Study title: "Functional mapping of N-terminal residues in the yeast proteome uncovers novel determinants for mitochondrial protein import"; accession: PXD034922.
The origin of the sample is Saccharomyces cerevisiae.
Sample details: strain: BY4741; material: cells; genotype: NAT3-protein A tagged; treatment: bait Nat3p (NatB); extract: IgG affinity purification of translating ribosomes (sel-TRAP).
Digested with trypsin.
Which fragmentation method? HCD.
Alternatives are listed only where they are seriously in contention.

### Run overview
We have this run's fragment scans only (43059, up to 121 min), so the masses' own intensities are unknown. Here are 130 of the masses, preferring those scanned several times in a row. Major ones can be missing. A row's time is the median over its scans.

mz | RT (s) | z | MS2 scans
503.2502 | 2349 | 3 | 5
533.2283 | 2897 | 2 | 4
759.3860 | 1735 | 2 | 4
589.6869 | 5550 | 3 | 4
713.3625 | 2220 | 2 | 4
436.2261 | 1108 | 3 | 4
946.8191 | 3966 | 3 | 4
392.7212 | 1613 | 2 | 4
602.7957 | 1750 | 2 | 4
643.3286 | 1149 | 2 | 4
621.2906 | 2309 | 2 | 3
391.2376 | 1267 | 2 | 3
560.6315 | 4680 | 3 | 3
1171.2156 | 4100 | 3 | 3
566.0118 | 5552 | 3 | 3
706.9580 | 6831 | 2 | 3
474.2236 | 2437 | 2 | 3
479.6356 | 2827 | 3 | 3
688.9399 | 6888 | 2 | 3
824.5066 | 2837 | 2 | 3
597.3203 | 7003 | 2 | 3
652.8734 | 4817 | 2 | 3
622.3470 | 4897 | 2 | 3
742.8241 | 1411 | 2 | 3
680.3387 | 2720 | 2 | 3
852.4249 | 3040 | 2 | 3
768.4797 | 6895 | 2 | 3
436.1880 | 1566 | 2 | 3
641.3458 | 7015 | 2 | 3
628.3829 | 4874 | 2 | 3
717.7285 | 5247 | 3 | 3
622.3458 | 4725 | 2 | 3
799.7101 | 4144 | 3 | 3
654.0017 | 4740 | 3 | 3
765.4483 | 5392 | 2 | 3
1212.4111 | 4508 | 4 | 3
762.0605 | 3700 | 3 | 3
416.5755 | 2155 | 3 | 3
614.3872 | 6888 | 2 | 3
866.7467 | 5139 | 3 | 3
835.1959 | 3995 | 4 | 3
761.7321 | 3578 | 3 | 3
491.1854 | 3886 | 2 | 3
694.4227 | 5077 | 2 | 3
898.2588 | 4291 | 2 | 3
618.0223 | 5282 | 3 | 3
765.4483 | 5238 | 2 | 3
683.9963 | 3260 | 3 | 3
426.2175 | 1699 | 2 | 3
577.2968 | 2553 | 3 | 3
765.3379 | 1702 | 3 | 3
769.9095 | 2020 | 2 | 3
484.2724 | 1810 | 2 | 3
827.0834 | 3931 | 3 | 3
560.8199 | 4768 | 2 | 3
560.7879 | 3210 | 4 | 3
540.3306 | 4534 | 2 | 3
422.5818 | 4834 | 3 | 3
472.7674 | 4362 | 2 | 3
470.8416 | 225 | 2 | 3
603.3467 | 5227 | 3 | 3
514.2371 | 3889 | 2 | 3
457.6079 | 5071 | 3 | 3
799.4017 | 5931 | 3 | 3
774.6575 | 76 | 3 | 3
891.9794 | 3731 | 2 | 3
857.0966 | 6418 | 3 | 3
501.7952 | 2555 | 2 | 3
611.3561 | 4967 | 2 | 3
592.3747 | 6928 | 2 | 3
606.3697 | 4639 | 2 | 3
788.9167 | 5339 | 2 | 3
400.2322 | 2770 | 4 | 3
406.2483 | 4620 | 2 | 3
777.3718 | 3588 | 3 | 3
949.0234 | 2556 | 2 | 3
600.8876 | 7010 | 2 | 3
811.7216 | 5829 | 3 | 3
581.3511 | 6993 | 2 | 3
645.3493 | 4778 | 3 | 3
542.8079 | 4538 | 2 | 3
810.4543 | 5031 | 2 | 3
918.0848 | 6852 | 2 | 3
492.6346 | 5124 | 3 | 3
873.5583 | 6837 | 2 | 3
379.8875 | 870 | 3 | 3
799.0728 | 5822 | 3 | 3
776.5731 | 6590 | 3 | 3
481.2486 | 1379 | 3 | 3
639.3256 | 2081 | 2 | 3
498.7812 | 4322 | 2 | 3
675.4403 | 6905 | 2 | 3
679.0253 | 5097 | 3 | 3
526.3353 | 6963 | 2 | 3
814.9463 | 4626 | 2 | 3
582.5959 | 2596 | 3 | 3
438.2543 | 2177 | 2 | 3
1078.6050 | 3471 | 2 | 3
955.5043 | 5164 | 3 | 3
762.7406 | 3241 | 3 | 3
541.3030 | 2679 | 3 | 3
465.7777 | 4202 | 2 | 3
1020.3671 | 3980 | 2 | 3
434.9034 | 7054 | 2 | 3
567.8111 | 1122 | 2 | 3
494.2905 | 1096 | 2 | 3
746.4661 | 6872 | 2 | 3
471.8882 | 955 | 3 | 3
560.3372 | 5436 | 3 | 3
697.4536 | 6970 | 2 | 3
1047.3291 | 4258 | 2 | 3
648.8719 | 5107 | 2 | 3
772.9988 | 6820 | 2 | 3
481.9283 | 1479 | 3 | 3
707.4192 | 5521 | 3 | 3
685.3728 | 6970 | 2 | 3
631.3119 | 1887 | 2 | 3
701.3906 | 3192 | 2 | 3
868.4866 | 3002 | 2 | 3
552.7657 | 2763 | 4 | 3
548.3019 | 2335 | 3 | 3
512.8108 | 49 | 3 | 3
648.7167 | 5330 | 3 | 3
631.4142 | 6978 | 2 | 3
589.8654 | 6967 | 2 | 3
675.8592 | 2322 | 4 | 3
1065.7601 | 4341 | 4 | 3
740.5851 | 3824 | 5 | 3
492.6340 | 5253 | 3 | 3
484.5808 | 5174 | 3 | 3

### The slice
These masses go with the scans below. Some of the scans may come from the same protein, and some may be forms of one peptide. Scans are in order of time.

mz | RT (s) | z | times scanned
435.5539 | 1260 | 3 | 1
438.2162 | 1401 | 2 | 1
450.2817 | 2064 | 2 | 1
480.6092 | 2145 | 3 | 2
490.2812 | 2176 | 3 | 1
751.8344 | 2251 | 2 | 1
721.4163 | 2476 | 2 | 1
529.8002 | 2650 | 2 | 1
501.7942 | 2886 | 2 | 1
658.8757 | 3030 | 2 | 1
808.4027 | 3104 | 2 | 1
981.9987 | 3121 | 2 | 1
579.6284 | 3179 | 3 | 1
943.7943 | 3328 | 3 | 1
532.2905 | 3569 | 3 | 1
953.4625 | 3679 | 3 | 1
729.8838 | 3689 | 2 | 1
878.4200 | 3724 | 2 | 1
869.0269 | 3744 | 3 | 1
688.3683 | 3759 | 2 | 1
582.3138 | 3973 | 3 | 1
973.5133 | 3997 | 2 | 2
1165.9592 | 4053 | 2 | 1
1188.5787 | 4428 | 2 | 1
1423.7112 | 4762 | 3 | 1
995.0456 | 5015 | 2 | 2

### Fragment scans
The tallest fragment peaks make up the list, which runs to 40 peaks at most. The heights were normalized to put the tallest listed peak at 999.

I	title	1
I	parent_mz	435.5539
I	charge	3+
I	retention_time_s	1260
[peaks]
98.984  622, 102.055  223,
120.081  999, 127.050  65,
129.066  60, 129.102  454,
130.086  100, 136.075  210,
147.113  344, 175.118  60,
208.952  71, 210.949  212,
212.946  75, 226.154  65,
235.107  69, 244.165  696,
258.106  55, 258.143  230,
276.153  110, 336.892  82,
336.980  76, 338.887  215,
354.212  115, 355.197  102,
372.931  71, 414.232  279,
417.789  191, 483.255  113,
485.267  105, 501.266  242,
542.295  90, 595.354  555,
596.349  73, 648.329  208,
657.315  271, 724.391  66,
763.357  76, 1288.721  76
Annotated peaks: y1 147.113, y2 244.165, y4 501.266, y5 648.329, y6 763.357, b4 414.232, b5 485.267, b6 542.295, b7 657.315, y1-H2O 129.102, y1-NH3 130.086, y2-H2O 226.154, y3-H2O 354.212, y3-NH3 355.197, y4-H2O 483.255, int(AG) 129.066, int(EQ) 258.106, imm E 102.055, imm F 120.081
Best hit: KGVEAGDFEQPK [high, 99%]
Source protein: Histone H1 (HHO1, P53551)

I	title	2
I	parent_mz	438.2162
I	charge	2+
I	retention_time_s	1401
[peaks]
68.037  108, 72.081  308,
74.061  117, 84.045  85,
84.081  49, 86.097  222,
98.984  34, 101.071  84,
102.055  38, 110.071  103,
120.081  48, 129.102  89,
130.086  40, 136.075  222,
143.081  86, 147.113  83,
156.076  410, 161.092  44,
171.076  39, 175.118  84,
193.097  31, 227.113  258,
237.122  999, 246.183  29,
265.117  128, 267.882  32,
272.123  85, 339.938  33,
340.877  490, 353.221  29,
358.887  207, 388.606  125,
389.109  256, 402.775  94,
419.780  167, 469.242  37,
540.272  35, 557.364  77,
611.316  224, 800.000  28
Annotated peaks: y1 156.076, y2 227.113, y4 469.242, y5 540.272, y6 611.316, b2 265.117, a1 74.061, a2 237.122, int(AA) 143.081, int(AAE) 272.123, imm E-H2O 84.045, imm L/I 86.097, imm E 102.055, imm H 110.071, imm Y 136.075
Best hit: TYAAEIAH [high, 98%]
Source protein: Large ribosomal subunit protein eL32 (RPL32, P38061)

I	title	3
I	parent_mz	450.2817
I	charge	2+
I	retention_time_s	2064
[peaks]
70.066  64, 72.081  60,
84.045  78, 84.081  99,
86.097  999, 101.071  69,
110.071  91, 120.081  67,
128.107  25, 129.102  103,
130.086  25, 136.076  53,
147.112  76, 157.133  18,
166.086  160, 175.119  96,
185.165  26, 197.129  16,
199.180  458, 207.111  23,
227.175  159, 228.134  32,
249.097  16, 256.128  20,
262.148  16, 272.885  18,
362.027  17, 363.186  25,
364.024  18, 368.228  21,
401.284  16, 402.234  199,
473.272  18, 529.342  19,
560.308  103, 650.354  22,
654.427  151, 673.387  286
Annotated peaks: y1 147.112, y4 402.234, y5 473.272, y6 560.308, y7 673.387, b2 227.175, y1-H2O 129.102, y1-NH3 130.086, y5-H2O 2+ 228.134, a2 199.180, int(SAP) 256.128, imm P 70.066, imm K-NH3 84.081, imm L/I 86.097
Best hit: LILSAPGTK [high, 99%]
Source protein: Pre-mRNA-splicing factor CEF1 (CEF1, Q03654)

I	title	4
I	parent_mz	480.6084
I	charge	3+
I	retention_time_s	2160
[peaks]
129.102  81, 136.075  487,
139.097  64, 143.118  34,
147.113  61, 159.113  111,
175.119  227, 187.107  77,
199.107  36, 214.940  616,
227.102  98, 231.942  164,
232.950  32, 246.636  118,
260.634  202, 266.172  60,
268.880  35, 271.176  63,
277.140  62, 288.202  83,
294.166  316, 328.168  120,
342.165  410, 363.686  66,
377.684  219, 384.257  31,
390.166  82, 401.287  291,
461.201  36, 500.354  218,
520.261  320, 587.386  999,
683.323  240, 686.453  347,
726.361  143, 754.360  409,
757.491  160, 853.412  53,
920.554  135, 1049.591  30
Annotated peaks: y1 175.119, y2 288.202, y3 401.287, y4 500.354, y5 587.386, y6 686.453, y7 757.491, y8 920.554, y9 1049.591, b2 294.166, b4 520.261, b4 2+ 260.634, b5 683.323, b5 2+ 342.165, b6 754.360, b6 2+ 377.684, y2-NH3 271.176, y3-NH3 384.257, b2-NH3 277.140, b3-H2O 2+ 187.107, a2 266.172, a6 726.361, int(PE-CO) 199.107, int(PE) 227.102, int(PEY) 390.166, int(PEYA) 461.201, imm Y 136.075
Best hit: RHPEYAVSVLLR [high, 99%]
Source protein: Albumin (ALB, P02769, Bos taurus), a common contaminant

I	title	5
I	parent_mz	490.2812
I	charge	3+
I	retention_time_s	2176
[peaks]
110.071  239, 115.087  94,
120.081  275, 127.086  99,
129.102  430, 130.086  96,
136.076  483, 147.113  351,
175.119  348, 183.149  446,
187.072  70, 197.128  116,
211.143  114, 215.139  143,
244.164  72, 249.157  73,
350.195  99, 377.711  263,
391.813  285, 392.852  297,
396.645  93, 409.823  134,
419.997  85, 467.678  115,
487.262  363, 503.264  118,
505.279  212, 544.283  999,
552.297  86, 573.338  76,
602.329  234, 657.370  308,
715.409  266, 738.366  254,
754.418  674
Annotated peaks: y1 175.119, y4 487.262, y5 544.283, y6 657.370, y7 754.418, y7 2+ 377.711, b4 505.279, b5 602.329, b6 715.409, int(PL-CO) 183.149, int(VP) 197.128, int(PL) 211.143, imm Y 136.076
Best hit: YNKVPLPLGPQSR [high, 99%]
Source protein: Serine/threonine-protein kinase BUR1 (SGV1, P23293)

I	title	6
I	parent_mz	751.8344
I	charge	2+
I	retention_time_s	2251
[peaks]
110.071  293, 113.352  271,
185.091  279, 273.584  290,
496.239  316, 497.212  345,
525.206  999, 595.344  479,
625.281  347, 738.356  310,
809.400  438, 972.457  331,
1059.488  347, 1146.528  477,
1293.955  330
Annotated peaks: y4 496.239, y5 625.281, y6 738.356, y7 809.400, y8 972.457, y9 1059.488, y10 1146.528, int(PS) 185.091
Best hit: GSDPSSYAIEGEYK [high, 99%]
Source protein: Transcriptional factor SWI5 (SWI5, P08153)

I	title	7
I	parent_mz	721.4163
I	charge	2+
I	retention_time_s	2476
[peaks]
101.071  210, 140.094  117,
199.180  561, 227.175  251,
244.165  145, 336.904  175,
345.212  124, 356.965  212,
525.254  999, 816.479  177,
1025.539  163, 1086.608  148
Annotated peaks: y2 244.165, y3 345.212, y8 816.479, y11 1086.608, b2 227.175, a2 199.180, imm Q 101.071
Best hit: LIEAQATGTVLTPK [fairly high, 90%]
Source protein: Pre-mRNA-splicing factor CEF1 (CEF1, Q03654)

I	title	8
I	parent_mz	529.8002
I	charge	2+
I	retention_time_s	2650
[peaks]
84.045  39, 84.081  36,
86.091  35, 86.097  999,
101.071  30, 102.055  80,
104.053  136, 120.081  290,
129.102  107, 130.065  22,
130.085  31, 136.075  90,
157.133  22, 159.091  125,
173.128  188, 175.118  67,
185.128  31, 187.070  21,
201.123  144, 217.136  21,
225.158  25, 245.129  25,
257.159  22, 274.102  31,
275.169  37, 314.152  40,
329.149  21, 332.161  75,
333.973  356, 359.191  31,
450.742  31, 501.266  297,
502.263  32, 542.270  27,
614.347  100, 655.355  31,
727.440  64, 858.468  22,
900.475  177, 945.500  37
Annotated peaks: y2 275.169, y4 501.266, y5 614.347, y7 858.468, y8 945.500, b2 201.123, b3 332.161, y1-H2O 129.102, y1-NH3 130.085, y2-H2O 257.159, b3-H2O 314.152, a2 173.128, int(ML-CO) 217.136, int(ML) 245.129, imm E-H2O 84.045, imm K-NH3 84.081, imm L/I 86.097, imm Q 101.071, imm E 102.055, imm M 104.053
Best hit: ISMLLPEQK [high, 99%]
Source protein: Cell morphogenesis protein PAG1 (TAO3, P40468)

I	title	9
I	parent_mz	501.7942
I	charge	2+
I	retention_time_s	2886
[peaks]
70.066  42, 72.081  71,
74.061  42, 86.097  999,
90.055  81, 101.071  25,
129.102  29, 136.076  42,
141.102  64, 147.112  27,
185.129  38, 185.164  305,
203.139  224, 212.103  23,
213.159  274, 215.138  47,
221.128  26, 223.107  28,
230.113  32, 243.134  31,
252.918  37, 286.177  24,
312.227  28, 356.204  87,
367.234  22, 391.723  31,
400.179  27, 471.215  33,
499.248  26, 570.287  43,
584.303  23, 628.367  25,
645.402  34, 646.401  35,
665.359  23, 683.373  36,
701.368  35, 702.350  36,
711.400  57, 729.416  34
Annotated peaks: y1 90.055, y2 203.139, b2 213.159, b3 312.227, b6 628.367, b7 729.416, y2-H2O 185.129, b7-H2O 711.400, a2 185.164, int(TQ-H2O) 212.103, int(TQ) 230.113, int(VVS) 286.177, imm V 72.081, imm T 74.061, imm L/I 86.097, imm Q 101.071
Best hit: LVVSTQTALA [medium, 80%] or anything else [very low, 20%]
Source protein: Albumin (ALB, P02769, Bos taurus), a common contaminant, if the peptide is right

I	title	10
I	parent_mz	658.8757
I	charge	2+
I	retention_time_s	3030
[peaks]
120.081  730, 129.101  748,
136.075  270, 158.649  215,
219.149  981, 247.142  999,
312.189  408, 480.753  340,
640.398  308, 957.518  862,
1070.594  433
Annotated peaks: y6 640.398, y9 957.518, y10 1070.594, b2 247.142, y1-H2O 129.101, y6-NH3 2+ 312.189, a2 219.149, imm F 120.081
Best hit: FVISETPSPVLK [fairly high, 90%]
Source protein: Transcriptional factor SWI5 (SWI5, P08153)

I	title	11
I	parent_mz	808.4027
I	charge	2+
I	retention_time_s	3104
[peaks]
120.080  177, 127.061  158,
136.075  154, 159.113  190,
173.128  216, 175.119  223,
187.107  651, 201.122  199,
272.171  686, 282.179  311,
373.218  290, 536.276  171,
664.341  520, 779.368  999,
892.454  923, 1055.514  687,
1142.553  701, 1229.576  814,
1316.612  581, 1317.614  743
Annotated peaks: y1 175.119, y2 272.171, y3 373.218, y5 664.341, y6 779.368, y7 892.454, y8 1055.514, y9 1142.553, y10 1229.576, y11 1316.612, b2 187.107, b3-H2O 282.179, a2 159.113, int(SL-CO) 173.128, int(SL) 201.122, imm Y 136.075, y11 iso1 1317.614
Best hit: VSLSSSYIDQYTPR [high, 99%]
Source protein: Transcriptional factor SWI5 (SWI5, P08153)

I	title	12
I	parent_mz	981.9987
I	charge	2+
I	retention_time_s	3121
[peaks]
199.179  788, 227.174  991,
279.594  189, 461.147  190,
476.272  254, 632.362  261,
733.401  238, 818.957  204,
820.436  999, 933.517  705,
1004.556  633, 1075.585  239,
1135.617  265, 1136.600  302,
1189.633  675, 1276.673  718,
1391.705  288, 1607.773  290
Annotated peaks: y4 476.272, y6 632.362, y7 733.401, y8 820.436, y9 933.517, y10 1004.556, y11 1075.585, y13 1189.633, y14 1276.673, y15 1391.705, y17 1607.773, b2 227.174, a2 199.179, int(ESED) 461.147
Best hit: LLESEDSGGAALSTGVTDLK [high, 99%]
Source protein: Pre-mRNA-splicing factor CEF1 (CEF1, Q03654)

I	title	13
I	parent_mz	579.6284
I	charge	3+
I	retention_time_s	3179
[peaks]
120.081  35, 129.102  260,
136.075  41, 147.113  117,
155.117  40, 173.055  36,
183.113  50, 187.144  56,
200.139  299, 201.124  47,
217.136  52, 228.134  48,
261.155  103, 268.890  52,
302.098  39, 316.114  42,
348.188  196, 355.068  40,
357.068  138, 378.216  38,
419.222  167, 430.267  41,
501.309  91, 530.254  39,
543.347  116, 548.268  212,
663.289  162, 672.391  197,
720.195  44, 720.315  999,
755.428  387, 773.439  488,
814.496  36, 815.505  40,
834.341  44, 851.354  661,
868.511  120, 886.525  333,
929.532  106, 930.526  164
Annotated peaks: y1 147.113, y2 261.155, y3 348.188, y4 419.222, y5 548.268, y6 663.289, y7 720.315, y8 851.354, b4 430.267, b5 543.347, b6 672.391, b7 773.439, b8 886.525, y1-H2O 129.102, y5-H2O 530.254, b7-H2O 755.428, b7-H2O 2+ 378.216, b8-H2O 868.511, int(GD) 173.055, int(GDE) 302.098, int(DEA) 316.114
Best hit: KSTILETLMGDEASNK [high, 99%]
Source protein: rRNA-processing protein FCF2 (FCF2, Q12035)

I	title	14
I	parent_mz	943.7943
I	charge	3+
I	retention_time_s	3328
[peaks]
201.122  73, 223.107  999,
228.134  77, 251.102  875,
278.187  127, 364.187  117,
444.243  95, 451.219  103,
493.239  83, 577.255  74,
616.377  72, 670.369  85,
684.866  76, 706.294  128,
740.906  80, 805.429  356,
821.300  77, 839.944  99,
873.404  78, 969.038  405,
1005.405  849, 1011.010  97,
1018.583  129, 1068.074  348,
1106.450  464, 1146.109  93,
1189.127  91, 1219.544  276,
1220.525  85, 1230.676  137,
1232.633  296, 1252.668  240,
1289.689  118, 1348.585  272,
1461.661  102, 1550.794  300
Annotated peaks: y6 706.294, y9 1005.405, y10 1106.450, y11 1219.544, y12 1348.585, y13 1461.661, b11 1230.676, b13 2+ 740.906, b14 2+ 805.429, y4-NH3 2+ 251.102, int(LN) 228.134
Best hit: KLELNVVSSPYHLEITPSDMGNNDR via the M+1 peak [medium, 75%] or KLELN(+0.98)VVSSPYHLEITPSDMGNNDR [very low, 15%]
Deamidation and a 13C precursor both add about 1 Da.
Source protein: Replication factor C subunit 5 (RFC5, P38251)

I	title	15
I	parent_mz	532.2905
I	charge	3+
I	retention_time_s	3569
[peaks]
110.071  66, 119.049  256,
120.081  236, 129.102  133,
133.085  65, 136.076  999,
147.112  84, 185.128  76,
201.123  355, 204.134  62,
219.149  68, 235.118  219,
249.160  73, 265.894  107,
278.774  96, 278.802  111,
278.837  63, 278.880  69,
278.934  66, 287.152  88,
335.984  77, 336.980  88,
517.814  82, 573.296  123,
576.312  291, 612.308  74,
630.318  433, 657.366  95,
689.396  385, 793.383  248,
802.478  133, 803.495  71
Annotated peaks: y1 147.112, y2 204.134, y6 573.296, y6 2+ 287.152, y7 630.318, y8 793.383, b5 576.312, b6 689.396, b7 802.478, y1-H2O 129.102, y7-H2O 612.308, a2 201.123, int(PH) 235.118, imm H 110.071, imm Y 136.076
Best hit: DLPHLLLYGPNGTGK [high, 99%]
Source protein: Replication factor C subunit 5 (RFC5, P38251)

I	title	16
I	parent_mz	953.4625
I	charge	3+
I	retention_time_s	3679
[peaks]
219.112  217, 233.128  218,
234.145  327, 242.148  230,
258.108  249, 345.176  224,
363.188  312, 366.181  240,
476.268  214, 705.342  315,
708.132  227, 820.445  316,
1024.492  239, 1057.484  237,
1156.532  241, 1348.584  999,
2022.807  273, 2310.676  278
Annotated peaks: y2 234.145, y3 363.188, y4 476.268, y12 1348.584, b2 258.108, b9 1057.484, b10 1156.532, y3-H2O 345.176, int(LQ) 242.148
Best hit: EQVSLQQEDVLQIGNNDDEVEIESK [fairly high, 90%]
Source protein: rRNA-processing protein FCF2 (FCF2, Q12035)

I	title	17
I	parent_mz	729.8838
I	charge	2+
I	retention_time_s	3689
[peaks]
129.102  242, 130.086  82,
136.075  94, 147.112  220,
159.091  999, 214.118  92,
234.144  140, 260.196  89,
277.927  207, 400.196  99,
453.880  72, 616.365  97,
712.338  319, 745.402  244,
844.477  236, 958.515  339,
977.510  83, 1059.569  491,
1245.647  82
Annotated peaks: y1 147.112, y2 260.196, y5 616.365, y6 745.402, y7 844.477, y8 958.515, y9 1059.569, y10 1245.647, b3 214.118, b4 400.196, y1-H2O 129.102, y1-NH3 130.086, imm W 159.091
Best hit: GGVWTNVEDQILK [high, 99%]
Source protein: Pre-mRNA-splicing factor CEF1 (CEF1, Q03654)

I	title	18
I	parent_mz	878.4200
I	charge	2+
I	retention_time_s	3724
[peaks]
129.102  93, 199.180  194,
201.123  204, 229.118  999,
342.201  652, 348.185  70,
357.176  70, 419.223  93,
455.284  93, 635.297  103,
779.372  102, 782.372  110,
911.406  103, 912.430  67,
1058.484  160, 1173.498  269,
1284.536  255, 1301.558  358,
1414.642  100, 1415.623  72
Annotated peaks: y3 348.185, y4 419.223, y6 635.297, y7 782.372, y8 911.406, y9 1058.484, y10 1173.498, y11 1301.558, y12 1414.642, b2 229.118, b3 342.201, b4 455.284, y1-H2O 129.102, y11-NH3 1284.536, a2 201.123, int(IQD) 357.176
Best hit: VELIQDFEFSEASNK [fairly high, 90%]
Source protein: Ribosome biogenesis protein ENP2 (ENP2, P48234)

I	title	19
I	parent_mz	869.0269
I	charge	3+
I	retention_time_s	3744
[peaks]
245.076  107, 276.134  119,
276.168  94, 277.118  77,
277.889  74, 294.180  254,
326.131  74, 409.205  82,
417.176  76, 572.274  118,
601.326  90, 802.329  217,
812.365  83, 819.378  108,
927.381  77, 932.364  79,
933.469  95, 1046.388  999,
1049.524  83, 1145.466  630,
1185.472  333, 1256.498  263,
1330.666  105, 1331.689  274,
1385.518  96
Annotated peaks: y2 294.180, y3 409.205, y4 572.274, y6 802.329, y8 1046.388, y9 1145.466, b2 276.168, b6 812.365, b7 927.381, b9 1185.472, y10-NH3 1256.498, int(ED) 245.076, int(FQ) 276.134, int(FE) 277.118
Best hit: FKEMFEDEEFQVDEDDYDFK [high, 99%]
Source protein: Ribosome biogenesis protein ENP2 (ENP2, P48234)

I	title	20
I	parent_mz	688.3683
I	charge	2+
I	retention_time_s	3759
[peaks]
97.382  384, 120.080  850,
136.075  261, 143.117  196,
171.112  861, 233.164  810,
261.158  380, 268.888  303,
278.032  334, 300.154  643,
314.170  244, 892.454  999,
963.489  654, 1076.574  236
Annotated peaks: y8 892.454, y9 963.489, y10 1076.574, b2 171.112, b3 300.154, a2 143.117, int(AEL) 314.170, imm F 120.080
Best hit: VAELAGFPMEALK [fairly high, 90%]
Source protein: DNA mismatch repair protein MSH1, mitochondrial (MSH1, P25846)

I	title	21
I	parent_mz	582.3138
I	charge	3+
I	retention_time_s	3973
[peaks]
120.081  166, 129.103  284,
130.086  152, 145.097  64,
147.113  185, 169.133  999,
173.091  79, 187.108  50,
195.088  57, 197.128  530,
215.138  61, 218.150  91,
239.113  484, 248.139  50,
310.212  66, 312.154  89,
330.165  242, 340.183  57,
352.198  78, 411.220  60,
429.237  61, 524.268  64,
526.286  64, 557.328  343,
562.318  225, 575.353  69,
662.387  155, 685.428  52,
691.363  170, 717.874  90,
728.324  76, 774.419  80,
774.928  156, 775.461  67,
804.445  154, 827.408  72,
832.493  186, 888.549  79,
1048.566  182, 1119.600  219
Annotated peaks: y1 147.113, y5 562.318, y6 691.363, y7 804.445, b2 173.091, b7 728.324, b8 827.408, y1-H2O 129.103, y1-NH3 130.086, a2 145.097
Best hit: TAMPPTEVLLESIQSK via the M+1 peak [fairly high, 90%]
Source protein: Pre-mRNA-splicing factor CEF1 (CEF1, Q03654)

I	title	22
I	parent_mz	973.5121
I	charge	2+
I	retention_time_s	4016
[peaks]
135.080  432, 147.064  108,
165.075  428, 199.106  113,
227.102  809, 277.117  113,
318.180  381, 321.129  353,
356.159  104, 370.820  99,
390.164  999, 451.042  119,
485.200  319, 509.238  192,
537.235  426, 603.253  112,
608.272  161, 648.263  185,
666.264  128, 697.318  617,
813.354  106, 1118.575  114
Annotated peaks: none made
Best hit: none found

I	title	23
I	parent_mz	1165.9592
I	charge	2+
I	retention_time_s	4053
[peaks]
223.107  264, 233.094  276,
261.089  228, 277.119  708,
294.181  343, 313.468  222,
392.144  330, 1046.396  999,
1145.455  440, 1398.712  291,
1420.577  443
Annotated peaks: y2 294.181, y8 1046.396, y9 1145.455, y11 1420.577, b2 261.089, a2 233.094, int(FE) 277.119, int(FED) 392.144
Best hit: EMFEDEEFQVDEDDYDFK via the M+1 peak [fairly high, 90%]
Source protein: Ribosome biogenesis protein ENP2 (ENP2, P48234)

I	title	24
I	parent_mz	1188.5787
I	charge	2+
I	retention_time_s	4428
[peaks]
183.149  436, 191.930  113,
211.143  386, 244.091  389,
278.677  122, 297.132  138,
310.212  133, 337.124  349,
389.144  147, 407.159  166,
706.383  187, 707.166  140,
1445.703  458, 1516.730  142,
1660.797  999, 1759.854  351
Annotated peaks: y6 706.383, y12 1445.703, y13 1516.730, y15 1660.797, y16 1759.854, b2 244.091, b3 407.159, b3-H2O 389.144, int(PI-CO) 183.149, int(PI) 211.143, int(PIV) 310.212
Best hit: ENYPIVGSASNFDLYFNNAIK [fairly high, 90%]
Source protein: Histone H1 (HHO1, P53551)

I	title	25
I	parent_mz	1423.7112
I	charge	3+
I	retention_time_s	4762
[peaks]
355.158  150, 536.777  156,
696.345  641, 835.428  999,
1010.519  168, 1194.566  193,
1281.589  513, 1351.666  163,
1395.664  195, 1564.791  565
Annotated peaks: y7 835.428, y10 1194.566, y11 1281.589, y14 1564.791, b7 696.345, b13 1351.666
Best hit: QNVPAGEILDSLNPENIEISSGNPNVGLLSTEEPSYNQVK via the M+3 peak [low, 55%] or anything else [low, 45%]
Source protein: DNA polymerase alpha subunit B (POL12, P38121), if the peptide is right

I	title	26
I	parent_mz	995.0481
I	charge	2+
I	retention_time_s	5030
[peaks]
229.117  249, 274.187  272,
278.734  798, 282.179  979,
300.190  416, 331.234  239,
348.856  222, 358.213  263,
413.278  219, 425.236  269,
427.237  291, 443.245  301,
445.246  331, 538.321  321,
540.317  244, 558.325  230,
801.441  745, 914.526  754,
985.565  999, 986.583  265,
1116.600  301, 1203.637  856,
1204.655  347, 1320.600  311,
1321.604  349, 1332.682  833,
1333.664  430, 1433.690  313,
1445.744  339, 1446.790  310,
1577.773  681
Annotated peaks: y3 331.234, y7 801.441, y8 914.526, y9 985.565, y10 1116.600, y11 1203.637, y12 1332.682, y13 1445.744, b3 300.190, b4 413.278, b3-H2O 282.179, int(LLM) 358.213, int(SLLM) 445.246
Best hit: VSLLMLESMALNNELALK [fairly high, 90%]
Source protein: Replication factor C subunit 5 (RFC5, P38251)

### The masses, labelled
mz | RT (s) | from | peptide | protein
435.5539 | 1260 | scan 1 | KGVEAGDFEQPK | HHO1
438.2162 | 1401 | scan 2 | TYAAEIAH | RPL32
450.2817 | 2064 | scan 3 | LILSAPGTK | CEF1
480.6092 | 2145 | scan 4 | RHPEYAVSVLLR | ALB of Bos taurus, a contaminant
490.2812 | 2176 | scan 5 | YNKVPLPLGPQSR | SGV1
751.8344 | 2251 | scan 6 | GSDPSSYAIEGEYK | SWI5
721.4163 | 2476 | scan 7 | LIEAQATGTVLTPK | CEF1
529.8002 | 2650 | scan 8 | ISMLLPEQK | TAO3
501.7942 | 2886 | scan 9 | LVVSTQTALA (uncertain) | ALB of Bos taurus, a contaminant, if the peptide is right
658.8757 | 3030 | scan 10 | FVISETPSPVLK | SWI5
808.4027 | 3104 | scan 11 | VSLSSSYIDQYTPR | SWI5
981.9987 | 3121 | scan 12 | LLESEDSGGAALSTGVTDLK | CEF1
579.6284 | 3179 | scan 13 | KSTILETLMGDEASNK | FCF2
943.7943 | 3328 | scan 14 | KLELNVVSSPYHLEITPSDMGNNDR via the M+1 peak (uncertain) | RFC5
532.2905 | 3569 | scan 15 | DLPHLLLYGPNGTGK | RFC5
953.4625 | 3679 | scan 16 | EQVSLQQEDVLQIGNNDDEVEIESK | FCF2
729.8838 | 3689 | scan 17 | GGVWTNVEDQILK | CEF1
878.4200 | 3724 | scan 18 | VELIQDFEFSEASNK | ENP2
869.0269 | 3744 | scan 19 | FKEMFEDEEFQVDEDDYDFK | ENP2
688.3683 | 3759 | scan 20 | VAELAGFPMEALK | MSH1
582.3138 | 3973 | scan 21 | TAMPPTEVLLESIQSK via the M+1 peak | CEF1
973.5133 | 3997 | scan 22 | unlabelled | -
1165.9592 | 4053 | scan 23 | EMFEDEEFQVDEDDYDFK via the M+1 peak | ENP2
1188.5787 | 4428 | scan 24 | ENYPIVGSASNFDLYFNNAIK | HHO1
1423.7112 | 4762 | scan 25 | QNVPAGEILDSLNPENIEISSGNPNVGLLSTEEPSYNQVK via the M+3 peak (uncertain) | POL12, if the peptide is right
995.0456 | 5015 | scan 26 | VSLLMLESMALNNELALK | RFC5

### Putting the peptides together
- Scans 1 and 24: 2 peptides of Histone H1 (HHO1, P53551). These scans cover residues 75-107 of its 258 residues.
- Scans 3, 7, 12, 17 and 21: 5 peptides of Pre-mRNA-splicing factor CEF1 (CEF1, Q03654). These scans cover residues 10-22, 105-124, 297-305, 322-335 and 501-516 of its 590 residues.
- Scans 6, 10 and 11: 3 peptides of Transcriptional factor SWI5 (SWI5, P08153). These scans cover residues 31-44, 407-420 and 485-496 of its 709 residues.
- Scans 13 and 16: 2 peptides of rRNA-processing protein FCF2 (FCF2, Q12035). These scans cover residues 27-51 and 170-185 of its 217 residues.
- Scans 14, 15 and 26: 3 peptides of Replication factor C subunit 5 (RFC5, P38251). These scans cover residues 35-49, 82-106 and 232-249 of its 354 residues.
- Scans 18, 19 and 23: 3 peptides of Ribosome biogenesis protein ENP2 (ENP2, P48234). These scans cover residues 47-61 and 482-501 of its 707 residues.